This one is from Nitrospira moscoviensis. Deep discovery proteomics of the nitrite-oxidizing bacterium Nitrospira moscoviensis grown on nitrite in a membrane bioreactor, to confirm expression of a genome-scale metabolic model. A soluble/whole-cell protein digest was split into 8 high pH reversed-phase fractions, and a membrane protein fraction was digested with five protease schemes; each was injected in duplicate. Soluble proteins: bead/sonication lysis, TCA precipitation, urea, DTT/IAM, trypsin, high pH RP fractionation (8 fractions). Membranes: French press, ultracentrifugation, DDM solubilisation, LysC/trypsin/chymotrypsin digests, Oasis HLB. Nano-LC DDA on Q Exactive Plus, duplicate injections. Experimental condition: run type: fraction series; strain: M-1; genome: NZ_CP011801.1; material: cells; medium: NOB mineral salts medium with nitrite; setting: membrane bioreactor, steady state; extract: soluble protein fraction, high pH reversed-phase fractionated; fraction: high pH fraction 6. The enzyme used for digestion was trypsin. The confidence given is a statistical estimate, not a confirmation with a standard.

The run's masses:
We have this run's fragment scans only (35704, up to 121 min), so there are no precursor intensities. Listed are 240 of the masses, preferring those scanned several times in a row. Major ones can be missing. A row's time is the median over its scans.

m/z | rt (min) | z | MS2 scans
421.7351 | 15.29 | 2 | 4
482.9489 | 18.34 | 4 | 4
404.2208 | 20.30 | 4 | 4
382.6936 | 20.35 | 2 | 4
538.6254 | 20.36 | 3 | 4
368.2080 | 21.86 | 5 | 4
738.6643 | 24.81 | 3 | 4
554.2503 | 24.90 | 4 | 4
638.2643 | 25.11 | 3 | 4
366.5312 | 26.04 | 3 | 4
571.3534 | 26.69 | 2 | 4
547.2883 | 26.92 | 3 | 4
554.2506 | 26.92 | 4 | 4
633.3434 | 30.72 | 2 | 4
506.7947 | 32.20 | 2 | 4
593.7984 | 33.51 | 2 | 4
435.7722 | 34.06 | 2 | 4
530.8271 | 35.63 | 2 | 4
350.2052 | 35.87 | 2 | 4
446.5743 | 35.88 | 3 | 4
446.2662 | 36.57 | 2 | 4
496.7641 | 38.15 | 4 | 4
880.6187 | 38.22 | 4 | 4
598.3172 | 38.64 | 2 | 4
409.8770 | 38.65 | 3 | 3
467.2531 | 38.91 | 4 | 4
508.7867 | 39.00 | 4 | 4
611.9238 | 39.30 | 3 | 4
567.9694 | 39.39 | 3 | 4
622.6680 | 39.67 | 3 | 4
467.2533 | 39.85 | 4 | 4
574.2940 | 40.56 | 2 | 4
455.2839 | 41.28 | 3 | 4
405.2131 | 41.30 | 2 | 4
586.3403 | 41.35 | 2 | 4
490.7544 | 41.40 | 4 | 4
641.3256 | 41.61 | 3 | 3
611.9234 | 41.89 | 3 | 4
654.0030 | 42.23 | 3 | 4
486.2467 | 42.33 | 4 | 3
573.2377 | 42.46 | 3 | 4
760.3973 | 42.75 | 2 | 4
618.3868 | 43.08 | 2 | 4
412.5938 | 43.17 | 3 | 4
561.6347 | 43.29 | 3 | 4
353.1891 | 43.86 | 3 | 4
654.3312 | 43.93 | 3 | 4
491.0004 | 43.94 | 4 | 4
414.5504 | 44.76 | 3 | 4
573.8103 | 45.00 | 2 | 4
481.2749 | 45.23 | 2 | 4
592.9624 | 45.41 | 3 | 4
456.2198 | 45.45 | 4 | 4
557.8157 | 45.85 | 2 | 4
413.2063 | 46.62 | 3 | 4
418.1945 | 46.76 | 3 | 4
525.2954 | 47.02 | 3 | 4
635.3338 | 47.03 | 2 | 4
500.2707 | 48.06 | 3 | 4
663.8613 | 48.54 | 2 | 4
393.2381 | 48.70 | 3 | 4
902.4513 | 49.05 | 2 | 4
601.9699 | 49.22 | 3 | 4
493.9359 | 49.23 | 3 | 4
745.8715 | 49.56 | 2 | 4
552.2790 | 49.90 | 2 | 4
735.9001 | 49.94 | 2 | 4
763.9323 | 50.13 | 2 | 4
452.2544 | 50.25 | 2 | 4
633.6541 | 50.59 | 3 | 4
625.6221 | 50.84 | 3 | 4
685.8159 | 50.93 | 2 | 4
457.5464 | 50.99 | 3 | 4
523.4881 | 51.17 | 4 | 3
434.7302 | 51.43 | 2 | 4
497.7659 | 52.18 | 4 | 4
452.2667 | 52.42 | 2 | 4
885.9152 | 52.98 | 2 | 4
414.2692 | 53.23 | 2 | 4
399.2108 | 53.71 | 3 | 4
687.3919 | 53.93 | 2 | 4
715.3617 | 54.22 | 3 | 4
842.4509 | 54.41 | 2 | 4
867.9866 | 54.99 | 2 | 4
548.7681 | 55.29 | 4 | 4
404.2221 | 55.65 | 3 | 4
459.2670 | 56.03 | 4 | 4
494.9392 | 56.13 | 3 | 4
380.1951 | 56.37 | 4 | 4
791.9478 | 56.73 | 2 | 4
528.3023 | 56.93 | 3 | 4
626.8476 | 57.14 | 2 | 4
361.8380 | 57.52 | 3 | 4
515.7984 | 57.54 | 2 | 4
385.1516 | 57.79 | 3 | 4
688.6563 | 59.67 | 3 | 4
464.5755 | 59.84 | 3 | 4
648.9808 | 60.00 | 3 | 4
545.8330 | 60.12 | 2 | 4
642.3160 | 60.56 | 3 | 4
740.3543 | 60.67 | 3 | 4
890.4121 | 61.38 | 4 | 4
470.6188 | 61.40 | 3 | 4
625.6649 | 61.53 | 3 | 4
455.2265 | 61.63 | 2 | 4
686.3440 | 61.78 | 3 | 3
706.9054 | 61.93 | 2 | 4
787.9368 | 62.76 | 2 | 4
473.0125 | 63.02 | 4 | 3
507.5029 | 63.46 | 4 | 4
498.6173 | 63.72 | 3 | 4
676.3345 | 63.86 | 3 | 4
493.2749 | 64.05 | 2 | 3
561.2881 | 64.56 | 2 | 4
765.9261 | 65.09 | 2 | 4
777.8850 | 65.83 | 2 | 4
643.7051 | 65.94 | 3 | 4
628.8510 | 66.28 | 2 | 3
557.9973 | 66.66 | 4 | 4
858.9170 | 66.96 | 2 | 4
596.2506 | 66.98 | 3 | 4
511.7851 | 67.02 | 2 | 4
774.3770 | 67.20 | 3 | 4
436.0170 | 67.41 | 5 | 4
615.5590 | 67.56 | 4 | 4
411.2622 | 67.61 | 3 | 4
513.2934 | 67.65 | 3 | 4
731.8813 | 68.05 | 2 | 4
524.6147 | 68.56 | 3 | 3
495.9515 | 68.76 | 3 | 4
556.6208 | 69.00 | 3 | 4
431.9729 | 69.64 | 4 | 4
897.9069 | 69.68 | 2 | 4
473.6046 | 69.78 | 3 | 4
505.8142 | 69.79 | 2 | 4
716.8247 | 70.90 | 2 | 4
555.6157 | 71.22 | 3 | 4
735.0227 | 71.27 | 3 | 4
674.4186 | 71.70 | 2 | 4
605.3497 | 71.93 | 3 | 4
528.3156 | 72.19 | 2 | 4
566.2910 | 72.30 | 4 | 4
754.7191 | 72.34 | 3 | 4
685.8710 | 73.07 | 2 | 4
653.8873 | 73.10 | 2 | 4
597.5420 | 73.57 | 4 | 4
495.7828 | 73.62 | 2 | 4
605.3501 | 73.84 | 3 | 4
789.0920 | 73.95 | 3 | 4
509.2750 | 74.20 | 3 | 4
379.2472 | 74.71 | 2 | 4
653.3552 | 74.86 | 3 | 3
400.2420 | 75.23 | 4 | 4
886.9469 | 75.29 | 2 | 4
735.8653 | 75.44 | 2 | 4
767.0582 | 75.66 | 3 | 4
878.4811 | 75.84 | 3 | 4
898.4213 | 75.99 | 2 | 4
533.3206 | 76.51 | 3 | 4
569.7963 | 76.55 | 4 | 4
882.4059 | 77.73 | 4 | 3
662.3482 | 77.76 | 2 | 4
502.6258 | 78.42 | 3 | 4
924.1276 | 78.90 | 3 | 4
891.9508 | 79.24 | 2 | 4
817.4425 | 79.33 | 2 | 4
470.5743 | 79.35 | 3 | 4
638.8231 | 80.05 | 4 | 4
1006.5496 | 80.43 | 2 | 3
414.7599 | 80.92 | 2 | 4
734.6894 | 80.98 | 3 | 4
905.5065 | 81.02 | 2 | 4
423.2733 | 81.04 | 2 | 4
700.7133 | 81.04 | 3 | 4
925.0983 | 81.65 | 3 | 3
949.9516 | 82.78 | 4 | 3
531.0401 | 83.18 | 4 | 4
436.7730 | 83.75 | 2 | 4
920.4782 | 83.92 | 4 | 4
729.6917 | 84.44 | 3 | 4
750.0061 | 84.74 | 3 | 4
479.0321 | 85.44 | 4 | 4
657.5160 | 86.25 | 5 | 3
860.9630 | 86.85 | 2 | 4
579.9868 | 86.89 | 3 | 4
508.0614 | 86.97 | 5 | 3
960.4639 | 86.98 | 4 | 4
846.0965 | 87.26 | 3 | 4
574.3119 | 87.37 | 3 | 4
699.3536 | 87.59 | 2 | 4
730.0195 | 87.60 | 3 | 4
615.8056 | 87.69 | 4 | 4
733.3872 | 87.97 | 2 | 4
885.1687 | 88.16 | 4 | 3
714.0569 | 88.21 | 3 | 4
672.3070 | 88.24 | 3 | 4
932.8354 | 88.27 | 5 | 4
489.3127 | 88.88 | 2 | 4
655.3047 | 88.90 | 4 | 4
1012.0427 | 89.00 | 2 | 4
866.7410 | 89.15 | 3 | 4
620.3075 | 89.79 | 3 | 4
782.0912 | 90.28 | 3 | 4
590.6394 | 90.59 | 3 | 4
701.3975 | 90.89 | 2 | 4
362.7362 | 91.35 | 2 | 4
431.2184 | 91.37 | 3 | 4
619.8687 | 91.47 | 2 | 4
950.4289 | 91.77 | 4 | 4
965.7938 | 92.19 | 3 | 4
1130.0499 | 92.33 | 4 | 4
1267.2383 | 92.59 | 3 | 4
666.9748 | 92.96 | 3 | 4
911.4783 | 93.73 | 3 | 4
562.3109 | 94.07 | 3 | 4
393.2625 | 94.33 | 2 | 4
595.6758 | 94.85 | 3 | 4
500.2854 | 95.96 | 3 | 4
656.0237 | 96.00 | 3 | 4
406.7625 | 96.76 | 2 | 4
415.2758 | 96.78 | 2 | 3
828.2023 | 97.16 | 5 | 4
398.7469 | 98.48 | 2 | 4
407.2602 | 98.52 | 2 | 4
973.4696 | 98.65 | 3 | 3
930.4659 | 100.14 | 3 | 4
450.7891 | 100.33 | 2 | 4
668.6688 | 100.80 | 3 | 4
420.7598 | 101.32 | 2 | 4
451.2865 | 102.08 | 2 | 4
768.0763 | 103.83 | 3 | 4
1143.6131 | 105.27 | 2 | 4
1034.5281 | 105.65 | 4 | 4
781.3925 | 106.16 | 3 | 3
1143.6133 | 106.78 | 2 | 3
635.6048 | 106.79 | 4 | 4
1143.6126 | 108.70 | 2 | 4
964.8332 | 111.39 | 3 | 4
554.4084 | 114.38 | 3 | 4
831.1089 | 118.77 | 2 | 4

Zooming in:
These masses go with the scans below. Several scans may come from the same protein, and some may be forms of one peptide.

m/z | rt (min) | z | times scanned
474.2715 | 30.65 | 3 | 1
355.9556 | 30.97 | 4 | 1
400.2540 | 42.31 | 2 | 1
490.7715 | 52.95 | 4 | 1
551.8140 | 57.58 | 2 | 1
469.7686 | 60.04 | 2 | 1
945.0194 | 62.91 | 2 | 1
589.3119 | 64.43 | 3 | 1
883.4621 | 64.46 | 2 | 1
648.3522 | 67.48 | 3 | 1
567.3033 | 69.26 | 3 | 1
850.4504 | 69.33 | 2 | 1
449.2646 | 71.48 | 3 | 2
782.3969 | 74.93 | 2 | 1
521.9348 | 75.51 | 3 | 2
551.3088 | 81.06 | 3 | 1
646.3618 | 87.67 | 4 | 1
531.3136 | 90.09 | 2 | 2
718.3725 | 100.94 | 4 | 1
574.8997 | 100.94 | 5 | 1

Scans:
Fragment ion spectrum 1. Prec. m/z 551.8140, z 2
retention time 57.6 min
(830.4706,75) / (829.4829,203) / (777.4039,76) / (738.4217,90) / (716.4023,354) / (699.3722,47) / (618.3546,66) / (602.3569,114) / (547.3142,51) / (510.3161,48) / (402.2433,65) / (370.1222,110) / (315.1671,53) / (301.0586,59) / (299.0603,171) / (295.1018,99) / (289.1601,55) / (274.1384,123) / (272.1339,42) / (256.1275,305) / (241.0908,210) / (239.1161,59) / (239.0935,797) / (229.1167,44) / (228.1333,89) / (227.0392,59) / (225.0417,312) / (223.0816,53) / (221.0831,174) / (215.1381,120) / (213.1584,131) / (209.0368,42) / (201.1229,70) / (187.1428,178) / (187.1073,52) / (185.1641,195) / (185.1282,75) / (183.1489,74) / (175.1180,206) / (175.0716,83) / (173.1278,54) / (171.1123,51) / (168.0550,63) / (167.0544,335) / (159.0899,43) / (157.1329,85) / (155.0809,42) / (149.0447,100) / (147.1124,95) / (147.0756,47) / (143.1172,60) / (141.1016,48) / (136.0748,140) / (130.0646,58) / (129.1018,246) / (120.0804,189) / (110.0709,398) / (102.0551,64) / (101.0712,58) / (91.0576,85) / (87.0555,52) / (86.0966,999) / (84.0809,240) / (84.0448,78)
Labelled peaks: [(86.10, "immonium L/I"), (87.06, "immonium N"), (147.08, "a2"), (175.07, "b2"), (175.12, "y1"), (256.13, "b3-H2O"), (272.13, "y2-NH3"), (274.14, "b3"), (289.16, "y2"), (315.17, "INS internal"), (402.24, "y3"), (602.36, "y5"), (699.37, "y6-NH3"), (716.40, "y6"), (829.48, "y7")]
Sequence: SSVINSLLNR (confidence 99%)
Protein: Probable GTP-binding protein EngB (engB, A0A0K2GJ84)

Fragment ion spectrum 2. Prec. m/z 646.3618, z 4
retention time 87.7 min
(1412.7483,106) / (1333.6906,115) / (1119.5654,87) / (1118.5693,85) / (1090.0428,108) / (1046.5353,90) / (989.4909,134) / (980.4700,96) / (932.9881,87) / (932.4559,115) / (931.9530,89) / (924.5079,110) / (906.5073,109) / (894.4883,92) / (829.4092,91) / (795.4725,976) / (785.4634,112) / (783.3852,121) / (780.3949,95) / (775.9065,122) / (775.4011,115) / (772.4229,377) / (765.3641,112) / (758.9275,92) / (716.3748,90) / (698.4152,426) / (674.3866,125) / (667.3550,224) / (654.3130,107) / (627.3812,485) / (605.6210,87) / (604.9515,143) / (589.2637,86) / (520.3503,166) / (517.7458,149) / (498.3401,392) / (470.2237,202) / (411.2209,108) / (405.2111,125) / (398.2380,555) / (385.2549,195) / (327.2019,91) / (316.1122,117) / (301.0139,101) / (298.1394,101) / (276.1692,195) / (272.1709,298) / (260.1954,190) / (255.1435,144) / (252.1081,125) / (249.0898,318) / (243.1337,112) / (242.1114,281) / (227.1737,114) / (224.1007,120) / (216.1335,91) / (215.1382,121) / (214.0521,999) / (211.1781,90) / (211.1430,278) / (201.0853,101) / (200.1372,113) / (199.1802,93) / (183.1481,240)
Labelled peaks: [(183.15, "IP-CO internal"), (199.18, "LL-CO internal"), (201.09, "AE internal"), (211.14, "IP internal"), (215.14, "EL-CO internal"), (227.17, "LL internal"), (243.13, "EL internal"), (255.14, "y2-NH3"), (272.17, "y2"), (276.17, "b2"), (298.14, "EPA internal"), (385.25, "y3"), (398.24, "y7^2"), (405.21, "b3"), (411.22, "LEPA internal"), (498.34, "y4"), (627.38, "y5"), (667.36, "b12^2"), (674.39, "b6"), (698.42, "y6"), (772.42, "b14^2"), (795.47, "y7"), (906.51, "y8-H2O"), (924.51, "y8"), (932.99, "b17-H2O^2"), (1333.69, "b12"), (1412.75, "b13-H2O")]
Sequence: FKELGVSSDKEIPLLEPAELLPR isolated at M+2 (confidence 99%)
Protein: Putative DNA recombination protein RmuC (NITMOv2_0415, A0A0K2G795)

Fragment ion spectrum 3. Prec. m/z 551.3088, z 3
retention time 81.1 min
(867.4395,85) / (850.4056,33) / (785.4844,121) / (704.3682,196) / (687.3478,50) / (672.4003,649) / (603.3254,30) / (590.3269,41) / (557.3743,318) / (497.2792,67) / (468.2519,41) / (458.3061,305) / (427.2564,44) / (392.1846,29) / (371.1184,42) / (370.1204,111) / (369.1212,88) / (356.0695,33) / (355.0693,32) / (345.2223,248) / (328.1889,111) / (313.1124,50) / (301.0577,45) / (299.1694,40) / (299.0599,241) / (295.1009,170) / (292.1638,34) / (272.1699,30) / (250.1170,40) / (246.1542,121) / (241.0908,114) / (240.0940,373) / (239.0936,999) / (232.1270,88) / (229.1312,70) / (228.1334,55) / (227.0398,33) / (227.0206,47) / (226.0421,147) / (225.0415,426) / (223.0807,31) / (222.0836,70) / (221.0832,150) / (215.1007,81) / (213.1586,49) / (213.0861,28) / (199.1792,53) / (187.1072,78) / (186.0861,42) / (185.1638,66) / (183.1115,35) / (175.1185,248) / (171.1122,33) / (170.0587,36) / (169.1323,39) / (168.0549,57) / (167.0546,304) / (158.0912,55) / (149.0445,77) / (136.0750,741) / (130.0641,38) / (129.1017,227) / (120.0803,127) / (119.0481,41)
Labelled peaks: [(136.08, "immonium Y"), (158.09, "y1-NH3"), (171.11, "GL internal"), (175.12, "y1"), (185.16, "VL-CO internal"), (186.09, "AN internal"), (187.11, "DV-CO internal"), (213.16, "VL internal"), (215.10, "DV internal"), (228.13, "GGL internal"), (229.13, "y2-NH3"), (246.15, "y2"), (292.16, "b2"), (299.17, "LAN internal"), (328.19, "y6-NH3^2"), (345.22, "y3"), (458.31, "y4"), (557.37, "y5"), (590.33, "b6"), (672.40, "y6"), (687.35, "b7-NH3"), (704.37, "b7"), (785.48, "y7"), (850.41, "b8-NH3"), (867.44, "b8")]
Sequence: YKGGLANYLDVLVAR (confidence 99%)
Protein: RND efflux system, outer membrane factor lipoprotein (ttgC, A0A0K2G6B8)

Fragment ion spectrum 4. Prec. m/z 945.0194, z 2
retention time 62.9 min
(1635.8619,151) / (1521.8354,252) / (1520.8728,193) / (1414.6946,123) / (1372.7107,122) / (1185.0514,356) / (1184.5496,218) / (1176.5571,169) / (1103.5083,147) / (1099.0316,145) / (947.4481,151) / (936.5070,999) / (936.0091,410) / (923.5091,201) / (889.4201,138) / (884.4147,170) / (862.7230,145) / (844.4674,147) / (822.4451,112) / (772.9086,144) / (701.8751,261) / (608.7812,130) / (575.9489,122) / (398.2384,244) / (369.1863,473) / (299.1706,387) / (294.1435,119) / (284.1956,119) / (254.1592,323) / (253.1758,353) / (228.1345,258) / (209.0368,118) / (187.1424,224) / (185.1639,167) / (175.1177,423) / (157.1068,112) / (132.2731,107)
Labelled peaks: [(157.11, "y1-H2O"), (175.12, "y1"), (254.16, "b2"), (369.19, "b3"), (701.88, "b12^2"), (772.91, "b14^2"), (822.45, "b15^2"), (936.01, "prec-H2O^2"), (936.51, "prec-NH3^2"), (1520.87, "y14"), (1635.86, "y15")]
Sequence: RPDLLQAEQTLHAAVAR (confidence 90%)
Protein: RND efflux system, outer membrane factor lipoprotein (ttgC, A0A0K2G6B8)

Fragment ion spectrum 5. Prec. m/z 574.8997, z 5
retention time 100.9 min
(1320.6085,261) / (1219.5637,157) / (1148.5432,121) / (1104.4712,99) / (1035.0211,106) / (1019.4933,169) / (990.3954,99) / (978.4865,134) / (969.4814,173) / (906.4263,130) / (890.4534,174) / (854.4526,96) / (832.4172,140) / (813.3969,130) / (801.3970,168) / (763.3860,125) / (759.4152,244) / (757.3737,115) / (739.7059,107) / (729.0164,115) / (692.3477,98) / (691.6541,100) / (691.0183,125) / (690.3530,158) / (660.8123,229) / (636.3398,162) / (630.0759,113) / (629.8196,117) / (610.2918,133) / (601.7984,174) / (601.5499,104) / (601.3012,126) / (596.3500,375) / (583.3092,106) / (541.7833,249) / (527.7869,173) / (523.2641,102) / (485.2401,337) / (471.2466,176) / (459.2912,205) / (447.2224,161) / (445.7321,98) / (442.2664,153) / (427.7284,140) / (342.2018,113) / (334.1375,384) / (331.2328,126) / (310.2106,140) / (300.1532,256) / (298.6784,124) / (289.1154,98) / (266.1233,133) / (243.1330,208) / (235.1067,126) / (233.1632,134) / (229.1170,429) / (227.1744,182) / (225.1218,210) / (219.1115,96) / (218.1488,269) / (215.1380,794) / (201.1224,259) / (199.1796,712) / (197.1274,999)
Labelled peaks: [(199.18, "LI-CO internal"), (201.12, "y2-NH3"), (215.14, "a2"), (218.15, "y2"), (219.11, "AF internal"), (225.12, "b2-H2O"), (227.17, "LI internal"), (229.12, "LD internal"), (243.13, "b2"), (266.12, "HQ internal"), (298.68, "y5^2"), (300.15, "LDA internal"), (331.23, "y3"), (334.14, "DAF internal"), (342.20, "ILD internal"), (442.27, "y4-NH3"), (445.73, "y7^2"), (447.22, "LDAF internal"), (459.29, "y4"), (523.26, "KQEH internal"), (596.35, "y5"), (610.29, "y10^2"), (660.81, "y11^2"), (690.35, "y17^3"), (759.42, "y6"), (801.40, "y20^3"), (890.45, "y7"), (969.48, "y16-H2O^2"), (978.49, "y16^2"), (1019.49, "y8"), (1035.02, "y17^2"), (1148.54, "y9"), (1219.56, "y10"), (1320.61, "y11")]
Sequence: ELILDAFLKQEHITAEEMYHQLAK (confidence 99%)
Protein: Ferric uptake regulation protein (fur, A0A0K2G8T7)

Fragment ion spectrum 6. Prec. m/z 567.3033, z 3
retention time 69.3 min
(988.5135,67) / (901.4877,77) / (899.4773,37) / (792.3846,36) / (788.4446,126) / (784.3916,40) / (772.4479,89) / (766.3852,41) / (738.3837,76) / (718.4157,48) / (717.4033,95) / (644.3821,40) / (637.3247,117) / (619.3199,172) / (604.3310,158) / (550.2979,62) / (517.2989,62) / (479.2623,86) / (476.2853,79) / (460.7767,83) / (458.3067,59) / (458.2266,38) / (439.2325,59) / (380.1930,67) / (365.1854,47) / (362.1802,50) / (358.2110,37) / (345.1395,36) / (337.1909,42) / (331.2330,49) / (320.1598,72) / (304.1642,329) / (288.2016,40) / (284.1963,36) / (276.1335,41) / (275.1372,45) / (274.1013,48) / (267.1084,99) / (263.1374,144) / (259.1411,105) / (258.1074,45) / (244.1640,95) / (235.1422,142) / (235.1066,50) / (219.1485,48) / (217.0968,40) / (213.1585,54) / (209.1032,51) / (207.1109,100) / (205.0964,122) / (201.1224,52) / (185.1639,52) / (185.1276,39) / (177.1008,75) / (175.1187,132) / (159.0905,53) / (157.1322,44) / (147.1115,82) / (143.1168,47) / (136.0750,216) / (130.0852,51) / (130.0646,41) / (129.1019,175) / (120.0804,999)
Labelled peaks: [(120.08, "immonium F"), (129.10, "y1-H2O"), (130.09, "y1-NH3"), (147.11, "y1"), (157.13, "AL-CO internal"), (185.13, "AL internal"), (185.16, "LV-CO internal"), (201.12, "LS internal"), (207.11, "SF-CO internal"), (213.16, "LV internal"), (217.10, "SF-H2O internal"), (235.11, "SF internal"), (258.11, "GEA internal"), (267.11, "b2"), (274.10, "SGE internal"), (276.13, "FQ internal"), (284.20, "LVA internal"), (331.23, "y3"), (345.14, "SGEA internal"), (362.18, "b3-H2O"), (380.19, "b3"), (479.26, "b4"), (517.30, "y5"), (550.30, "b5"), (604.33, "y6"), (619.32, "b6-H2O"), (637.32, "b6"), (717.40, "y7"), (766.39, "b7-H2O"), (784.39, "b7"), (788.44, "y8"), (899.48, "y9-NH3")]
Sequence: HELVASFQALSGEALK (confidence 99%)
Protein: Putative DNA recombination protein RmuC (NITMOv2_0415, A0A0K2G795)

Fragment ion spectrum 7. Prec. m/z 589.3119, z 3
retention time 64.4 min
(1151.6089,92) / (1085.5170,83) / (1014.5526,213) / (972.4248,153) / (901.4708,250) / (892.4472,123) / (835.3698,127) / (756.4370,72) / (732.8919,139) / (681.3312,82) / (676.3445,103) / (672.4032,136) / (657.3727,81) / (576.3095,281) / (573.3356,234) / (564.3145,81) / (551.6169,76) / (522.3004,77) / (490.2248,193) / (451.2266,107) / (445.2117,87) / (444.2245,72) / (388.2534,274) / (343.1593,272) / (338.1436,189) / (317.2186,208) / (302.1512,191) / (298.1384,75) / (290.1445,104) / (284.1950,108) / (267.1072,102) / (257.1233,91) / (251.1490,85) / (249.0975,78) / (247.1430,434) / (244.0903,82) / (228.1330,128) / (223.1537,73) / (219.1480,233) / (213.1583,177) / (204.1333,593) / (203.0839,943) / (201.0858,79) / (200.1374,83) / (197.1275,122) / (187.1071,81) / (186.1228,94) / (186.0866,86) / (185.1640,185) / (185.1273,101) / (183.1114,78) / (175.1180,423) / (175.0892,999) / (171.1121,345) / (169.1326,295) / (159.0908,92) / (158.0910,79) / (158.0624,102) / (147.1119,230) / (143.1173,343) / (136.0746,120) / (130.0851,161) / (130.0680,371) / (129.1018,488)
Labelled peaks: [(129.10, "y1-H2O"), (130.09, "y1-NH3"), (143.12, "AV-CO internal"), (147.11, "y1"), (158.09, "GQ-CO internal"), (171.11, "AV internal"), (175.09, "a2"), (185.13, "LA internal"), (185.16, "VL-CO internal"), (186.09, "GQ internal"), (186.12, "y2-H2O"), (187.11, "y2-NH3"), (200.14, "LN-CO internal"), (201.09, "AE internal"), (203.08, "b2"), (204.13, "y2"), (213.16, "VL internal"), (223.15, "HL-CO internal"), (228.13, "LN internal"), (249.10, "EH-H2O internal"), (251.15, "HL internal"), (257.12, "GQA internal"), (267.11, "EH internal"), (284.20, "AVL internal"), (302.15, "b3"), (317.22, "y3"), (338.14, "AEH internal"), (343.16, "LND internal"), (388.25, "y4"), (451.23, "LAEH internal"), (573.34, "y6"), (576.31, "y11^2"), (672.40, "y7"), (676.34, "y13^2"), (681.33, "b13-NH3^2"), (732.89, "y14^2"), (901.47, "y9"), (1014.55, "y10"), (1151.61, "y11")]
Sequence: MAVLAEHLNDVGQALGK (confidence 99%)
Protein: Putative DNA recombination protein RmuC (NITMOv2_0415, A0A0K2G795)

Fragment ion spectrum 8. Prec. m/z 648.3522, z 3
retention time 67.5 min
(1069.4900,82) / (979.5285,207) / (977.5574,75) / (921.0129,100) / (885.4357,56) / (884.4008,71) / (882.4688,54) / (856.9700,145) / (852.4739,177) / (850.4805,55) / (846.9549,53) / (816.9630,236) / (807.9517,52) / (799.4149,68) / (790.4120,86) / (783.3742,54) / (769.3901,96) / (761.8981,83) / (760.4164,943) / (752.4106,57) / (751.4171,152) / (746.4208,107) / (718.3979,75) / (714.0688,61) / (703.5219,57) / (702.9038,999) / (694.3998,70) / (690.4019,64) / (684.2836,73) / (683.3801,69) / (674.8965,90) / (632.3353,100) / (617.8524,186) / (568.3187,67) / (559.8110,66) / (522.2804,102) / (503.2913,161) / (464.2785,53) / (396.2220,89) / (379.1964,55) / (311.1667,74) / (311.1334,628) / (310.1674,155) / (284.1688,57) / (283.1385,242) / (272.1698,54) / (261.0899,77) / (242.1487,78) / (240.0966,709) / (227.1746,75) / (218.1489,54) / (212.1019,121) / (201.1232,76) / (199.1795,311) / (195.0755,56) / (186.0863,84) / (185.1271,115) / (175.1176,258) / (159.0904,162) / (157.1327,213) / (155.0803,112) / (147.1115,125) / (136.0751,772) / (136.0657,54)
Labelled peaks: [(157.13, "AI-CO internal"), (175.12, "y1"), (185.13, "AI internal"), (201.12, "SL internal"), (212.10, "a2"), (240.10, "b2"), (242.15, "LQ internal"), (283.14, "a3"), (311.13, "b3"), (503.29, "y4"), (522.28, "b10-H2O^2"), (559.81, "y9-NH3^2"), (568.32, "y9^2"), (617.85, "y10^2"), (632.34, "y5"), (702.90, "y12^2"), (751.42, "y13-H2O^2"), (760.42, "y13^2"), (769.39, "y6"), (790.41, "b8-H2O"), (807.95, "y14-H2O^2"), (816.96, "y14^2"), (852.47, "y15^2"), (882.47, "y7"), (979.53, "y8")]
Sequence: (-17.03)-QQAIDGLVRPLHESLQR (confidence 99%)
Protein: Putative DNA recombination protein RmuC (NITMOv2_0415, A0A0K2G795)

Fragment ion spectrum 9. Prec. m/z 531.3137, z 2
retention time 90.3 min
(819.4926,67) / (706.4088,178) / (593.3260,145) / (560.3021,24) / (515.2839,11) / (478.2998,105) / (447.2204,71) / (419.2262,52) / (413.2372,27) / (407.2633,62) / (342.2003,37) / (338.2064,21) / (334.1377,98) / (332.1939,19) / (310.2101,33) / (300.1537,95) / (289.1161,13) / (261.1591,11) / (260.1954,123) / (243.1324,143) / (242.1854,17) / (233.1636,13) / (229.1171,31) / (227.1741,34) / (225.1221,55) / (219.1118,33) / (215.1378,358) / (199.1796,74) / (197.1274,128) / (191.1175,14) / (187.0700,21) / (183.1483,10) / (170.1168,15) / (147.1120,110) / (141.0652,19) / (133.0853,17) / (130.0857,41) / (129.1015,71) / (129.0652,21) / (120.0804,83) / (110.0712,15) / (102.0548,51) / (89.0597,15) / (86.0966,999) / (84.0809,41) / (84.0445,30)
Labelled peaks: [(84.04, "immonium E-H2O"), (84.08, "immonium K-NH3"), (86.10, "immonium L/I"), (102.05, "a1"), (120.08, "immonium F"), (129.10, "y1-H2O"), (130.09, "y1-NH3"), (147.11, "y1"), (187.07, "DA internal"), (191.12, "AF-CO internal"), (199.18, "LI-CO internal"), (215.14, "a2"), (219.11, "AF internal"), (225.12, "b2-H2O"), (227.17, "LI internal"), (229.12, "LD internal"), (233.16, "FL-CO internal"), (242.19, "y2-H2O"), (243.13, "b2"), (260.20, "y2"), (261.16, "FL internal"), (300.15, "LDA internal"), (332.19, "AFL internal"), (334.14, "DAF internal"), (338.21, "b3-H2O"), (342.20, "ILD internal"), (407.26, "y3"), (413.24, "ILDA internal"), (447.22, "LDAF internal"), (478.30, "y4"), (593.33, "y5"), (706.41, "y6"), (819.49, "y7")]
Sequence: ELILDAFLK (confidence 99%)
Protein: Ferric uptake regulation protein (fur, A0A0K2G8T7)

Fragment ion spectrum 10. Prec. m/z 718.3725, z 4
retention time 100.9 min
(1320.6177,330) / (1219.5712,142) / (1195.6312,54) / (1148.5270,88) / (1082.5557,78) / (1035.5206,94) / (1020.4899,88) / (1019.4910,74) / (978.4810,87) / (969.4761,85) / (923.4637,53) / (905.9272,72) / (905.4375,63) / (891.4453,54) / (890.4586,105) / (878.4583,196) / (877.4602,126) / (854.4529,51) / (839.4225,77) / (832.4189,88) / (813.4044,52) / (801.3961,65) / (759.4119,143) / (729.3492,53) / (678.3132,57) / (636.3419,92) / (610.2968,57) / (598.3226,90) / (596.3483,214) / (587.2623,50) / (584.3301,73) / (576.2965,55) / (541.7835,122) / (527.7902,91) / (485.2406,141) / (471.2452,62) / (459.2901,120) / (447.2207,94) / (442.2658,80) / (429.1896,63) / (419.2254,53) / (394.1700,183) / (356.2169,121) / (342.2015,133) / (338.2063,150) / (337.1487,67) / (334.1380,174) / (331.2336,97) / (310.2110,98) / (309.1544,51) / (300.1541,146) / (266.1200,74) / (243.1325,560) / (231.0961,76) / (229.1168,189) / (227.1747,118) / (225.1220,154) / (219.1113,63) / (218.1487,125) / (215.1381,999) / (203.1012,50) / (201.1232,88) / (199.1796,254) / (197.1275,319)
Same neutral mass as scan 5, in a different charge state and at about the same time. Recurring here: scan 5's y6, y7, y8, y9, y10, y11, y16^2 and y20^3.
Labelled peaks: [(199.18, "LI-CO internal"), (201.12, "y2-NH3"), (215.14, "a2"), (218.15, "y2"), (219.11, "AF internal"), (225.12, "b2-H2O"), (227.17, "LI internal"), (229.12, "LD internal"), (243.13, "b2"), (300.15, "LDA internal"), (331.23, "y3"), (334.14, "DAF internal"), (338.21, "b3-H2O"), (342.20, "ILD internal"), (356.22, "b3"), (442.27, "y4-NH3"), (447.22, "LDAF internal"), (459.29, "y4"), (584.33, "b5"), (596.35, "y5"), (759.41, "y6"), (801.40, "y20^3"), (890.46, "y7"), (905.44, "y15-H2O^2"), (905.93, "y15-NH3^2"), (969.48, "y16-H2O^2"), (978.48, "y16^2"), (1019.49, "y8"), (1020.49, "y8 M+1"), (1148.53, "y9"), (1219.57, "y10"), (1320.62, "y11")]
Sequence: ELILDAFLKQEHITAEEMYHQLAK (confidence 99%)
Protein: Ferric uptake regulation protein (fur, A0A0K2G8T7)

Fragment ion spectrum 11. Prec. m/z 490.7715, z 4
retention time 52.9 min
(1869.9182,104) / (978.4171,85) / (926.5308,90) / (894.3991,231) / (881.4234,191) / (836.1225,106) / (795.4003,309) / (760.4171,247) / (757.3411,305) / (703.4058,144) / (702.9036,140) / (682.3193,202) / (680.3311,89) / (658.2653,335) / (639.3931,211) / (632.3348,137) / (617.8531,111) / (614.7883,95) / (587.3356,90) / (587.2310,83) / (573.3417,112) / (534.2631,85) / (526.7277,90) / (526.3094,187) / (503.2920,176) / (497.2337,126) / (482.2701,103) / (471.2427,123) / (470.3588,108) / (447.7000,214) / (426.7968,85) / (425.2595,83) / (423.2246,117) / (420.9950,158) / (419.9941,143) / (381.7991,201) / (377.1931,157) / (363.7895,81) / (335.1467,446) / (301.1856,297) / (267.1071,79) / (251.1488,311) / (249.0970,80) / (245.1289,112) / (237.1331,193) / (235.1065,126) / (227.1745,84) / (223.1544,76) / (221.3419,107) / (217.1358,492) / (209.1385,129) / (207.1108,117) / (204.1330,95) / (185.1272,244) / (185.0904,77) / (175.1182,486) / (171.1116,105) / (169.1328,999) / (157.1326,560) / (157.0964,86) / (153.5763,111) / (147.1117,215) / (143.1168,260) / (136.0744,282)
Against scan 8, this peptide measures about 17.02 Da heavier. Shared peaks include that scan's y1, y4, y5, y10^2, y12^2 and y13^2.
Labelled peaks: [(175.12, "y1"), (482.27, "b9-H2O^2"), (503.29, "y4"), (587.34, "b11-H2O^2"), (617.85, "y10^2"), (632.33, "y5"), (702.90, "y12^2"), (703.41, "y12^2 M+1"), (760.42, "y13^2")]
Sequence: QQAIDGLVRPLHESLQR (confidence 90%)
Protein: Putative DNA recombination protein RmuC (NITMOv2_0415, A0A0K2G795)

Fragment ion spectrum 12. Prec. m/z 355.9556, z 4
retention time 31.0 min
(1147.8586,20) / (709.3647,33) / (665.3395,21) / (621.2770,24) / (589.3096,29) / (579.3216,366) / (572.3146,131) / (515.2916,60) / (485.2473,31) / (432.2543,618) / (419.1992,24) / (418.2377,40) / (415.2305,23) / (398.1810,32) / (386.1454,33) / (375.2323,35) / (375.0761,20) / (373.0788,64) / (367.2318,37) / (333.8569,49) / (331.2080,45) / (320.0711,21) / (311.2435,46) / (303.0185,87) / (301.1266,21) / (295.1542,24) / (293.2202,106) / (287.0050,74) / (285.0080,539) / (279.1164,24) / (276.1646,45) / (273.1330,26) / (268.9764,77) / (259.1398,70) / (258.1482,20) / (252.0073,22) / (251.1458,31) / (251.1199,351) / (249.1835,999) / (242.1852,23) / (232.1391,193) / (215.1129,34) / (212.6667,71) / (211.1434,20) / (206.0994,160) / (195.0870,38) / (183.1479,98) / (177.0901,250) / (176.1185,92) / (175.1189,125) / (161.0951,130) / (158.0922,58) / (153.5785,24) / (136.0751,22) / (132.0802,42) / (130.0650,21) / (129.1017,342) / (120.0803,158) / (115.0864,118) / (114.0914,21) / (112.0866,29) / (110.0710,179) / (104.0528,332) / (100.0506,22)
Labelled peaks: [(110.07, "immonium H"), (112.09, "immonium R-NH3"), (136.08, "immonium Y"), (158.09, "y1-NH3"), (175.12, "y1"), (215.11, "y2-NH3"), (232.14, "y2"), (242.19, "b2"), (258.15, "y5^2"), (311.24, "a3"), (331.21, "y3"), (418.24, "y4"), (485.25, "y9^2"), (515.29, "y5"), (572.31, "y6"), (709.36, "y7")]
Sequence: LKPLPYHGPSVGR (confidence 99%)
Protein: Antitoxin (NITMOv2_3282, A0A0K2GFD6)

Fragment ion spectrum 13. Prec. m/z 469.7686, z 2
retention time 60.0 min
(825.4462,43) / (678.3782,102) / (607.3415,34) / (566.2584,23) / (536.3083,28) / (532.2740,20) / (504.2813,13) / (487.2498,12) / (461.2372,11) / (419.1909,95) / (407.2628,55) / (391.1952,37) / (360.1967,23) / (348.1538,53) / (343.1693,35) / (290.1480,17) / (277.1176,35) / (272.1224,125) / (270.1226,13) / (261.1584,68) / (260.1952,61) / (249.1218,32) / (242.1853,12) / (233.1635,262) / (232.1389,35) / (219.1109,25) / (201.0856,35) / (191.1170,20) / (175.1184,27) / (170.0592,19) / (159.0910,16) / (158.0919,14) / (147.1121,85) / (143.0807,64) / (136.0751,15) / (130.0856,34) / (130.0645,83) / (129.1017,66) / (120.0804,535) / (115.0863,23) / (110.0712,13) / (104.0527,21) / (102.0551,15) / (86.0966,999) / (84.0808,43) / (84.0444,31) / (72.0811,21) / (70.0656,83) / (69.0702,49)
Labelled peaks: [(84.04, "immonium E-H2O"), (84.08, "immonium K-NH3"), (86.10, "immonium L/I"), (102.06, "immonium E"), (115.09, "AA-CO internal"), (120.08, "immonium F"), (129.10, "y1-H2O"), (130.09, "y1-NH3"), (143.08, "AA internal"), (147.11, "y1"), (191.12, "FA-CO internal"), (201.09, "AE internal"), (219.11, "FA internal"), (233.16, "a2"), (242.19, "y2-H2O"), (249.12, "EF-CO internal"), (260.20, "y2"), (261.16, "b2"), (272.12, "AAE internal"), (277.12, "EF internal"), (290.15, "FAA internal"), (348.15, "AEF internal"), (407.26, "y3"), (419.19, "FAAE internal"), (461.24, "AEFI internal"), (504.28, "a5"), (532.27, "b5"), (536.31, "y4"), (607.34, "y5"), (678.38, "y6"), (825.45, "y7")]
Sequence: IFAAEFIK (confidence 99%)
Protein: Probable GTP-binding protein EngB (engB, A0A0K2GJ84)

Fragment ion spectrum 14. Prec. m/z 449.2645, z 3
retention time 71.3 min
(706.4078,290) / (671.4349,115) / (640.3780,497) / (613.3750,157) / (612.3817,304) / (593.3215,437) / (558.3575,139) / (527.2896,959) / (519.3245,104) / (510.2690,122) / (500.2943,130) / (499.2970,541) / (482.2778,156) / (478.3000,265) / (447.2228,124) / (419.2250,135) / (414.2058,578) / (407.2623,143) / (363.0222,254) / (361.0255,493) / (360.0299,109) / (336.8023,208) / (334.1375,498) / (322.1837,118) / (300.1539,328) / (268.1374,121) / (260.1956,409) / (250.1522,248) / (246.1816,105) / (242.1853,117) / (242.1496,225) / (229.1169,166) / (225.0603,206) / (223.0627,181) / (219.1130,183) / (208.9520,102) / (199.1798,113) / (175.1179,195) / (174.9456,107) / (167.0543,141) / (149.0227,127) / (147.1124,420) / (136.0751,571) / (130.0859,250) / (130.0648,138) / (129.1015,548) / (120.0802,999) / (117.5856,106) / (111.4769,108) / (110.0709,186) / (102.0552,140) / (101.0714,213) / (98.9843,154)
Against scan 9, the neutral mass is about 284.16 Da heavier. Recurring here: scan 9's y1, y2, y3, y4, y5 and y6. Moved by the same mass: scan 9's b2 to 527.29 (b4 here).
Labelled peaks: [(101.07, "a1"), (102.06, "immonium E"), (120.08, "immonium F"), (129.10, "y1-H2O"), (130.09, "y1-NH3"), (147.11, "y1"), (219.11, "AF internal"), (229.12, "LD internal"), (242.19, "y2-H2O"), (260.20, "y2"), (268.14, "b2-NH3"), (300.15, "LDA internal"), (334.14, "DAF internal"), (407.26, "y3"), (414.21, "b3"), (447.22, "LDAF internal"), (478.30, "y4"), (499.30, "a4"), (510.27, "b4-NH3"), (527.29, "b4"), (593.32, "y5"), (612.38, "a5"), (640.38, "b5"), (706.41, "y6")]
Sequence: QRELILDAFLK (confidence 99%)
Protein: Ferric uptake regulation protein (fur, A0A0K2G8T7)

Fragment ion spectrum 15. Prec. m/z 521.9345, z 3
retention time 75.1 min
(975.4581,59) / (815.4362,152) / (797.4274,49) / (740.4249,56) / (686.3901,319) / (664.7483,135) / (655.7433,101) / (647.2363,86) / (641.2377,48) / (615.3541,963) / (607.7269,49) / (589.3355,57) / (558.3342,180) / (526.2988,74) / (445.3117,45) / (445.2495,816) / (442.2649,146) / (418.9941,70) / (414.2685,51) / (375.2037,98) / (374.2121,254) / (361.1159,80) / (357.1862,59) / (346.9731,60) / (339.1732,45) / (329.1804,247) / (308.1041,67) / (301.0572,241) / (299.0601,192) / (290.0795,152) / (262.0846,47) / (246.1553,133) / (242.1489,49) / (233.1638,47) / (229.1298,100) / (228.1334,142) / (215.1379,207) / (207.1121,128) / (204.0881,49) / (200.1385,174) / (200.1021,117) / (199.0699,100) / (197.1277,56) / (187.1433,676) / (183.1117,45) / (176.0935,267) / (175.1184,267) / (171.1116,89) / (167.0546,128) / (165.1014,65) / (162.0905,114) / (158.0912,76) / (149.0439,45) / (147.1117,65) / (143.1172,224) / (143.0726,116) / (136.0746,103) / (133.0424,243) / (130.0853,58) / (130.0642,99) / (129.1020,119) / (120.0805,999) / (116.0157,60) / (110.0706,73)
Labelled peaks: [(120.08, "immonium F"), (133.04, "immonium C(cam)"), (143.12, "GL-CO internal"), (158.09, "y1-NH3"), (171.11, "GL internal"), (175.12, "y1"), (187.14, "a2"), (197.13, "b2-H2O"), (200.10, "AQ internal"), (200.14, "LN-CO internal"), (215.14, "b2"), (228.13, "LN internal"), (229.13, "y2-NH3"), (242.15, "AGL internal"), (246.16, "y2"), (262.08, "C(+57.02)E-CO internal"), (290.08, "C(+57.02)E internal"), (308.10, "FC(+57.02) internal"), (329.18, "b3"), (357.19, "y3-NH3"), (361.12, "C(+57.02)EA internal"), (374.21, "y3"), (375.20, "NLF internal"), (414.27, "a4"), (442.26, "b4"), (445.25, "y4"), (558.33, "y5"), (589.34, "b5"), (615.35, "y6"), (686.39, "y7"), (797.43, "y8-H2O"), (815.44, "y8"), (975.46, "y9")]
Sequence: TLNLFC(+57.02)EAGLAQAR (confidence 99%)
Protein: Ferric uptake regulation protein (fur, A0A0K2G8T7)

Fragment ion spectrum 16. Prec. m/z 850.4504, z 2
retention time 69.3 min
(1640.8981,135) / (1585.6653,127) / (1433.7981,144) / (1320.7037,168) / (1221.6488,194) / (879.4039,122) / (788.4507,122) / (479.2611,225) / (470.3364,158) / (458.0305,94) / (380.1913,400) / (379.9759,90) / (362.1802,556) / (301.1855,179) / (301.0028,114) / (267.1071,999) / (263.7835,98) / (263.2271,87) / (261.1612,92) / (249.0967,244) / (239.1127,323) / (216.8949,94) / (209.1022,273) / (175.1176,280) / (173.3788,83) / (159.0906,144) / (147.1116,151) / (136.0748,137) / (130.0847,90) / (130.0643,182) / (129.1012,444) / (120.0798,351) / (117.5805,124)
Same neutral mass as scan 6, at another charge and at about the same time. Recurring here: scan 6's b2, b3, b4, y1 and y8.
Labelled peaks: [(120.08, "immonium F"), (129.10, "y1-H2O"), (130.08, "y1-NH3"), (147.11, "y1"), (239.11, "a2"), (249.10, "b2-H2O"), (267.11, "b2"), (362.18, "b3-H2O"), (380.19, "b3"), (479.26, "b4"), (788.45, "y8"), (1221.65, "y12"), (1320.70, "y13"), (1433.80, "y14")]
Sequence: HELVASFQALSGEALK (confidence 90%)
Protein: Putative DNA recombination protein RmuC (NITMOv2_0415, A0A0K2G795)

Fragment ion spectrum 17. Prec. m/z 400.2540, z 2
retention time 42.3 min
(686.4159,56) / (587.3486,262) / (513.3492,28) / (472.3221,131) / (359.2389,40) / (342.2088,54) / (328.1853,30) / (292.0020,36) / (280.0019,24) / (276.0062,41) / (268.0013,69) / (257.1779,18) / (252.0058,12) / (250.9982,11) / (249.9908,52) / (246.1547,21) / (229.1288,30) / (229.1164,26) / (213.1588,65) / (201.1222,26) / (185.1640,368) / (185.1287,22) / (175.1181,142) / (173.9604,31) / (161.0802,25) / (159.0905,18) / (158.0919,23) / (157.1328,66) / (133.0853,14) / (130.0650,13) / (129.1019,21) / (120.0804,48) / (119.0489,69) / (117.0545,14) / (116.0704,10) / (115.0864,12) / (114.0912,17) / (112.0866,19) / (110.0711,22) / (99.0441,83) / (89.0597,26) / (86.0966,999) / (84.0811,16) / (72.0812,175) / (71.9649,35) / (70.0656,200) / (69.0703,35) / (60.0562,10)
Labelled peaks: [(72.08, "immonium V"), (86.10, "immonium L/I"), (112.09, "immonium R-NH3"), (157.13, "LA-CO internal"), (158.09, "y1-NH3"), (175.12, "y1"), (185.13, "LA internal"), (185.16, "a2"), (201.12, "DI-CO internal"), (213.16, "b2"), (229.12, "DI internal"), (229.13, "y2-NH3"), (246.15, "y2"), (328.19, "b3"), (342.21, "y3-NH3"), (359.24, "y3"), (472.32, "y4"), (587.35, "y5"), (686.42, "y6")]
Sequence: IVDILAR (confidence 99%)
Protein: Adenylosuccinate synthetase (purA, A0A0K2GHK8)

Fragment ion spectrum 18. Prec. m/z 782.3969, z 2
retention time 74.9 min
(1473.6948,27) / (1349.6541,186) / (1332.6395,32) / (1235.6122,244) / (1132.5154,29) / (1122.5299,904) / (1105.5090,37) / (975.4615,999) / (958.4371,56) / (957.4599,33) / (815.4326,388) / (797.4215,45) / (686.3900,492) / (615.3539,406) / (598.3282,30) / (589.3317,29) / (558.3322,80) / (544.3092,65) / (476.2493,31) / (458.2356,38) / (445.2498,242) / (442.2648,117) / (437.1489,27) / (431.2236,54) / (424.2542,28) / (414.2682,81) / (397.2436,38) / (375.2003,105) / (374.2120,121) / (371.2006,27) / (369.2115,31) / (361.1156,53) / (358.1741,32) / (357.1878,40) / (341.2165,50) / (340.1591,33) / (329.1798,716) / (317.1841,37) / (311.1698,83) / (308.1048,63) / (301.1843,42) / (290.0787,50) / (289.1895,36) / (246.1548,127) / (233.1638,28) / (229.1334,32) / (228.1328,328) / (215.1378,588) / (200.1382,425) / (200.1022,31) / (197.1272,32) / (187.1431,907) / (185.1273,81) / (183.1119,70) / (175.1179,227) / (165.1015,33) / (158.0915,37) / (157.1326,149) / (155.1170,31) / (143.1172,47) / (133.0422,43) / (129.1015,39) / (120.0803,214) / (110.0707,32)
The same neutral mass as scan 15, in a different charge state and at about the same time. Shared peaks include that scan's y2, y3, y4, y5, y6, y7, y8 and y9.
Labelled peaks: [(120.08, "immonium F"), (133.04, "immonium C(cam)"), (157.13, "LA-CO internal"), (158.09, "y1-NH3"), (175.12, "y1"), (185.13, "LA internal"), (187.14, "a2"), (197.13, "b2-H2O"), (200.10, "AQ internal"), (200.14, "LN-CO internal"), (215.14, "b2"), (228.13, "LN internal"), (229.13, "LN internal M+1"), (246.15, "y2"), (290.08, "C(+57.02)E internal"), (301.18, "a3"), (308.10, "FC(+57.02) internal"), (311.17, "b3-H2O"), (329.18, "b3"), (341.22, "LNL internal"), (357.19, "y3-NH3"), (361.12, "C(+57.02)EA internal"), (374.21, "y3"), (375.20, "NLF internal"), (414.27, "a4"), (424.25, "b4-H2O"), (437.15, "FC(+57.02)E internal"), (442.26, "b4"), (445.25, "y4"), (558.33, "y5"), (589.33, "b5"), (598.33, "y6-NH3"), (615.35, "y6"), (686.39, "y7"), (797.42, "y8-H2O"), (815.43, "y8"), (957.46, "y9-H2O"), (958.44, "y9-NH3"), (975.46, "y9"), (1105.51, "y10-NH3"), (1122.53, "y10"), (1235.61, "y11"), (1332.64, "y12-NH3"), (1349.65, "y12")]
Sequence: TLNLFC(+57.02)EAGLAQAR (confidence 99%)
Protein: Ferric uptake regulation protein (fur, A0A0K2G8T7)

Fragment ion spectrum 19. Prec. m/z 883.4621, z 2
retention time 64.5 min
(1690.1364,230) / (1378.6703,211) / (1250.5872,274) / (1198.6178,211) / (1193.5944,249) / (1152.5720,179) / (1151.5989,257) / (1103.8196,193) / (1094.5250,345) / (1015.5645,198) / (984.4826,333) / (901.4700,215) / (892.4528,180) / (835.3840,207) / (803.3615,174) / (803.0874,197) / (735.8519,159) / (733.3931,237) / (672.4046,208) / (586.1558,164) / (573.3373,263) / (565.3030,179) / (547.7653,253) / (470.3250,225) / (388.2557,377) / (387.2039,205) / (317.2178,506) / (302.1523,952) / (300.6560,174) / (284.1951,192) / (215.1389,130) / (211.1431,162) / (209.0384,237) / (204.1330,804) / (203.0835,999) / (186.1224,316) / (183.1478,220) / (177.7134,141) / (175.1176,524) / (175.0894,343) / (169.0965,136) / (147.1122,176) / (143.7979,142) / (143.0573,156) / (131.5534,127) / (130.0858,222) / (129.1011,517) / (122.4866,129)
Same neutral mass as scan 7, at another charge and at about the same time. Recurring here: scan 7's y1, y2, y3, y4, y6, y7, y9 and y11.
Labelled peaks: [(129.10, "y1-H2O"), (130.09, "y1-NH3"), (147.11, "y1"), (175.09, "a2"), (186.12, "y2-H2O"), (203.08, "b2"), (204.13, "y2"), (284.20, "AVL internal"), (302.15, "b3"), (317.22, "y3"), (388.26, "y4"), (547.77, "b10^2"), (573.34, "y6"), (672.40, "y7"), (901.47, "y9"), (1094.53, "b10"), (1151.60, "y11"), (1193.59, "b11"), (1378.67, "b13")]
Sequence: MAVLAEHLNDVGQALGK (confidence 99%)
Protein: Putative DNA recombination protein RmuC (NITMOv2_0415, A0A0K2G795)

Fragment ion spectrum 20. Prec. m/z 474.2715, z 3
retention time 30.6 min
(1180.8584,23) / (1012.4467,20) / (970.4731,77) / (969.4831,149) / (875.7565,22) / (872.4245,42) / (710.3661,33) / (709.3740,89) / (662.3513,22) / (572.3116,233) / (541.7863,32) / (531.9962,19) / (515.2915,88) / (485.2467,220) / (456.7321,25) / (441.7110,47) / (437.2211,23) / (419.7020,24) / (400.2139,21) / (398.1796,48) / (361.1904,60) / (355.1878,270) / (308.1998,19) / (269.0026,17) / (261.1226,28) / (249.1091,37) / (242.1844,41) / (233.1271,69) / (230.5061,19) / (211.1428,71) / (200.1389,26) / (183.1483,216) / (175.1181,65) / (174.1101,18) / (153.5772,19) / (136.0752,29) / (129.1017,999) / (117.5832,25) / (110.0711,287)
Same neutral mass as scan 12, at another charge and at about the same time. Recurring here: scan 12's b2, y1, y5, y6, y7 and y9^2.
Labelled peaks: [(110.07, "immonium H"), (136.08, "immonium Y"), (175.12, "y1"), (183.15, "PL-CO internal"), (211.14, "PL internal"), (233.13, "PY-CO internal"), (242.18, "b2"), (261.12, "PY internal"), (355.19, "y7^2"), (398.18, "PYH internal"), (485.25, "y9^2"), (515.29, "y5"), (541.79, "y10^2"), (572.31, "y6"), (709.37, "y7"), (872.42, "y8"), (969.48, "y9")]
Sequence: LKPLPYHGPSVGR (confidence 99%)
Protein: Antitoxin (NITMOv2_3282, A0A0K2GFD6)

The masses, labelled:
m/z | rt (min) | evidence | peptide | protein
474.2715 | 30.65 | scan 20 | LKPLPYHGPSVGR | Antitoxin (A0A0K2GFD6)
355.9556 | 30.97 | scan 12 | LKPLPYHGPSVGR | Antitoxin (A0A0K2GFD6)
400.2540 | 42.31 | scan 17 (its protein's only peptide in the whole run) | IVDILAR | purA (rests on one peptide)
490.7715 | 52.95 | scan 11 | QQAIDGLVRPLHESLQR | Putative DNA recombination protein RmuC (A0A0K2G795)
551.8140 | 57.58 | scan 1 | SSVINSLLNR | engB
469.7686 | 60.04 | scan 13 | IFAAEFIK | engB
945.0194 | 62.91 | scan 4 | RPDLLQAEQTLHAAVAR | ttgC
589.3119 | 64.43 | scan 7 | MAVLAEHLNDVGQALGK | Putative DNA recombination protein RmuC (A0A0K2G795)
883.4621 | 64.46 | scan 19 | MAVLAEHLNDVGQALGK | Putative DNA recombination protein RmuC (A0A0K2G795)
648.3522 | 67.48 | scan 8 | (-17.03)-QQAIDGLVRPLHESLQR | Putative DNA recombination protein RmuC (A0A0K2G795)
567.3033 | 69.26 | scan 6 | HELVASFQALSGEALK | Putative DNA recombination protein RmuC (A0A0K2G795)
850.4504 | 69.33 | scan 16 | HELVASFQALSGEALK | Putative DNA recombination protein RmuC (A0A0K2G795)
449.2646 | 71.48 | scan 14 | QRELILDAFLK | fur
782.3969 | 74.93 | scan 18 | TLNLFC(+57.02)EAGLAQAR | fur
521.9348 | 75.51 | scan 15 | TLNLFC(+57.02)EAGLAQAR | fur
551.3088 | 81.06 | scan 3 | YKGGLANYLDVLVAR | ttgC
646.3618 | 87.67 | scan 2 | FKELGVSSDKEIPLLEPAELLPR isolated at M+2 | Putative DNA recombination protein RmuC (A0A0K2G795)
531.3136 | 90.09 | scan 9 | ELILDAFLK | fur
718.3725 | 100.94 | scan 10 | ELILDAFLKQEHITAEEMYHQLAK | fur
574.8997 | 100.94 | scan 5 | ELILDAFLKQEHITAEEMYHQLAK | fur

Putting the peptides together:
- Scans 1 and 13: 2 peptides of Probable GTP-binding protein EngB (engB, A0A0K2GJ84). These scans cover residues 3-10 and 37-46 of its 200 residues.
- Scans 2, 6, 7, 8, 11, 16 and 19: 4 peptides of Putative DNA recombination protein RmuC (NITMOv2_0415, A0A0K2G795). These scans cover residues 108-123, 152-168, 396-412 and 435-457 of its 465 residues.
- Scans 3 and 4: 2 peptides of RND efflux system, outer membrane factor lipoprotein (ttgC, A0A0K2G6B8). These scans cover residues 287-303 and 419-433 of its 478 residues.
- Scans 5, 9, 10, 14, 15 and 18: 4 peptides of Ferric uptake regulation protein (fur, A0A0K2G8T7). These scans cover residues 25-50 and 63-76 of its 143 residues.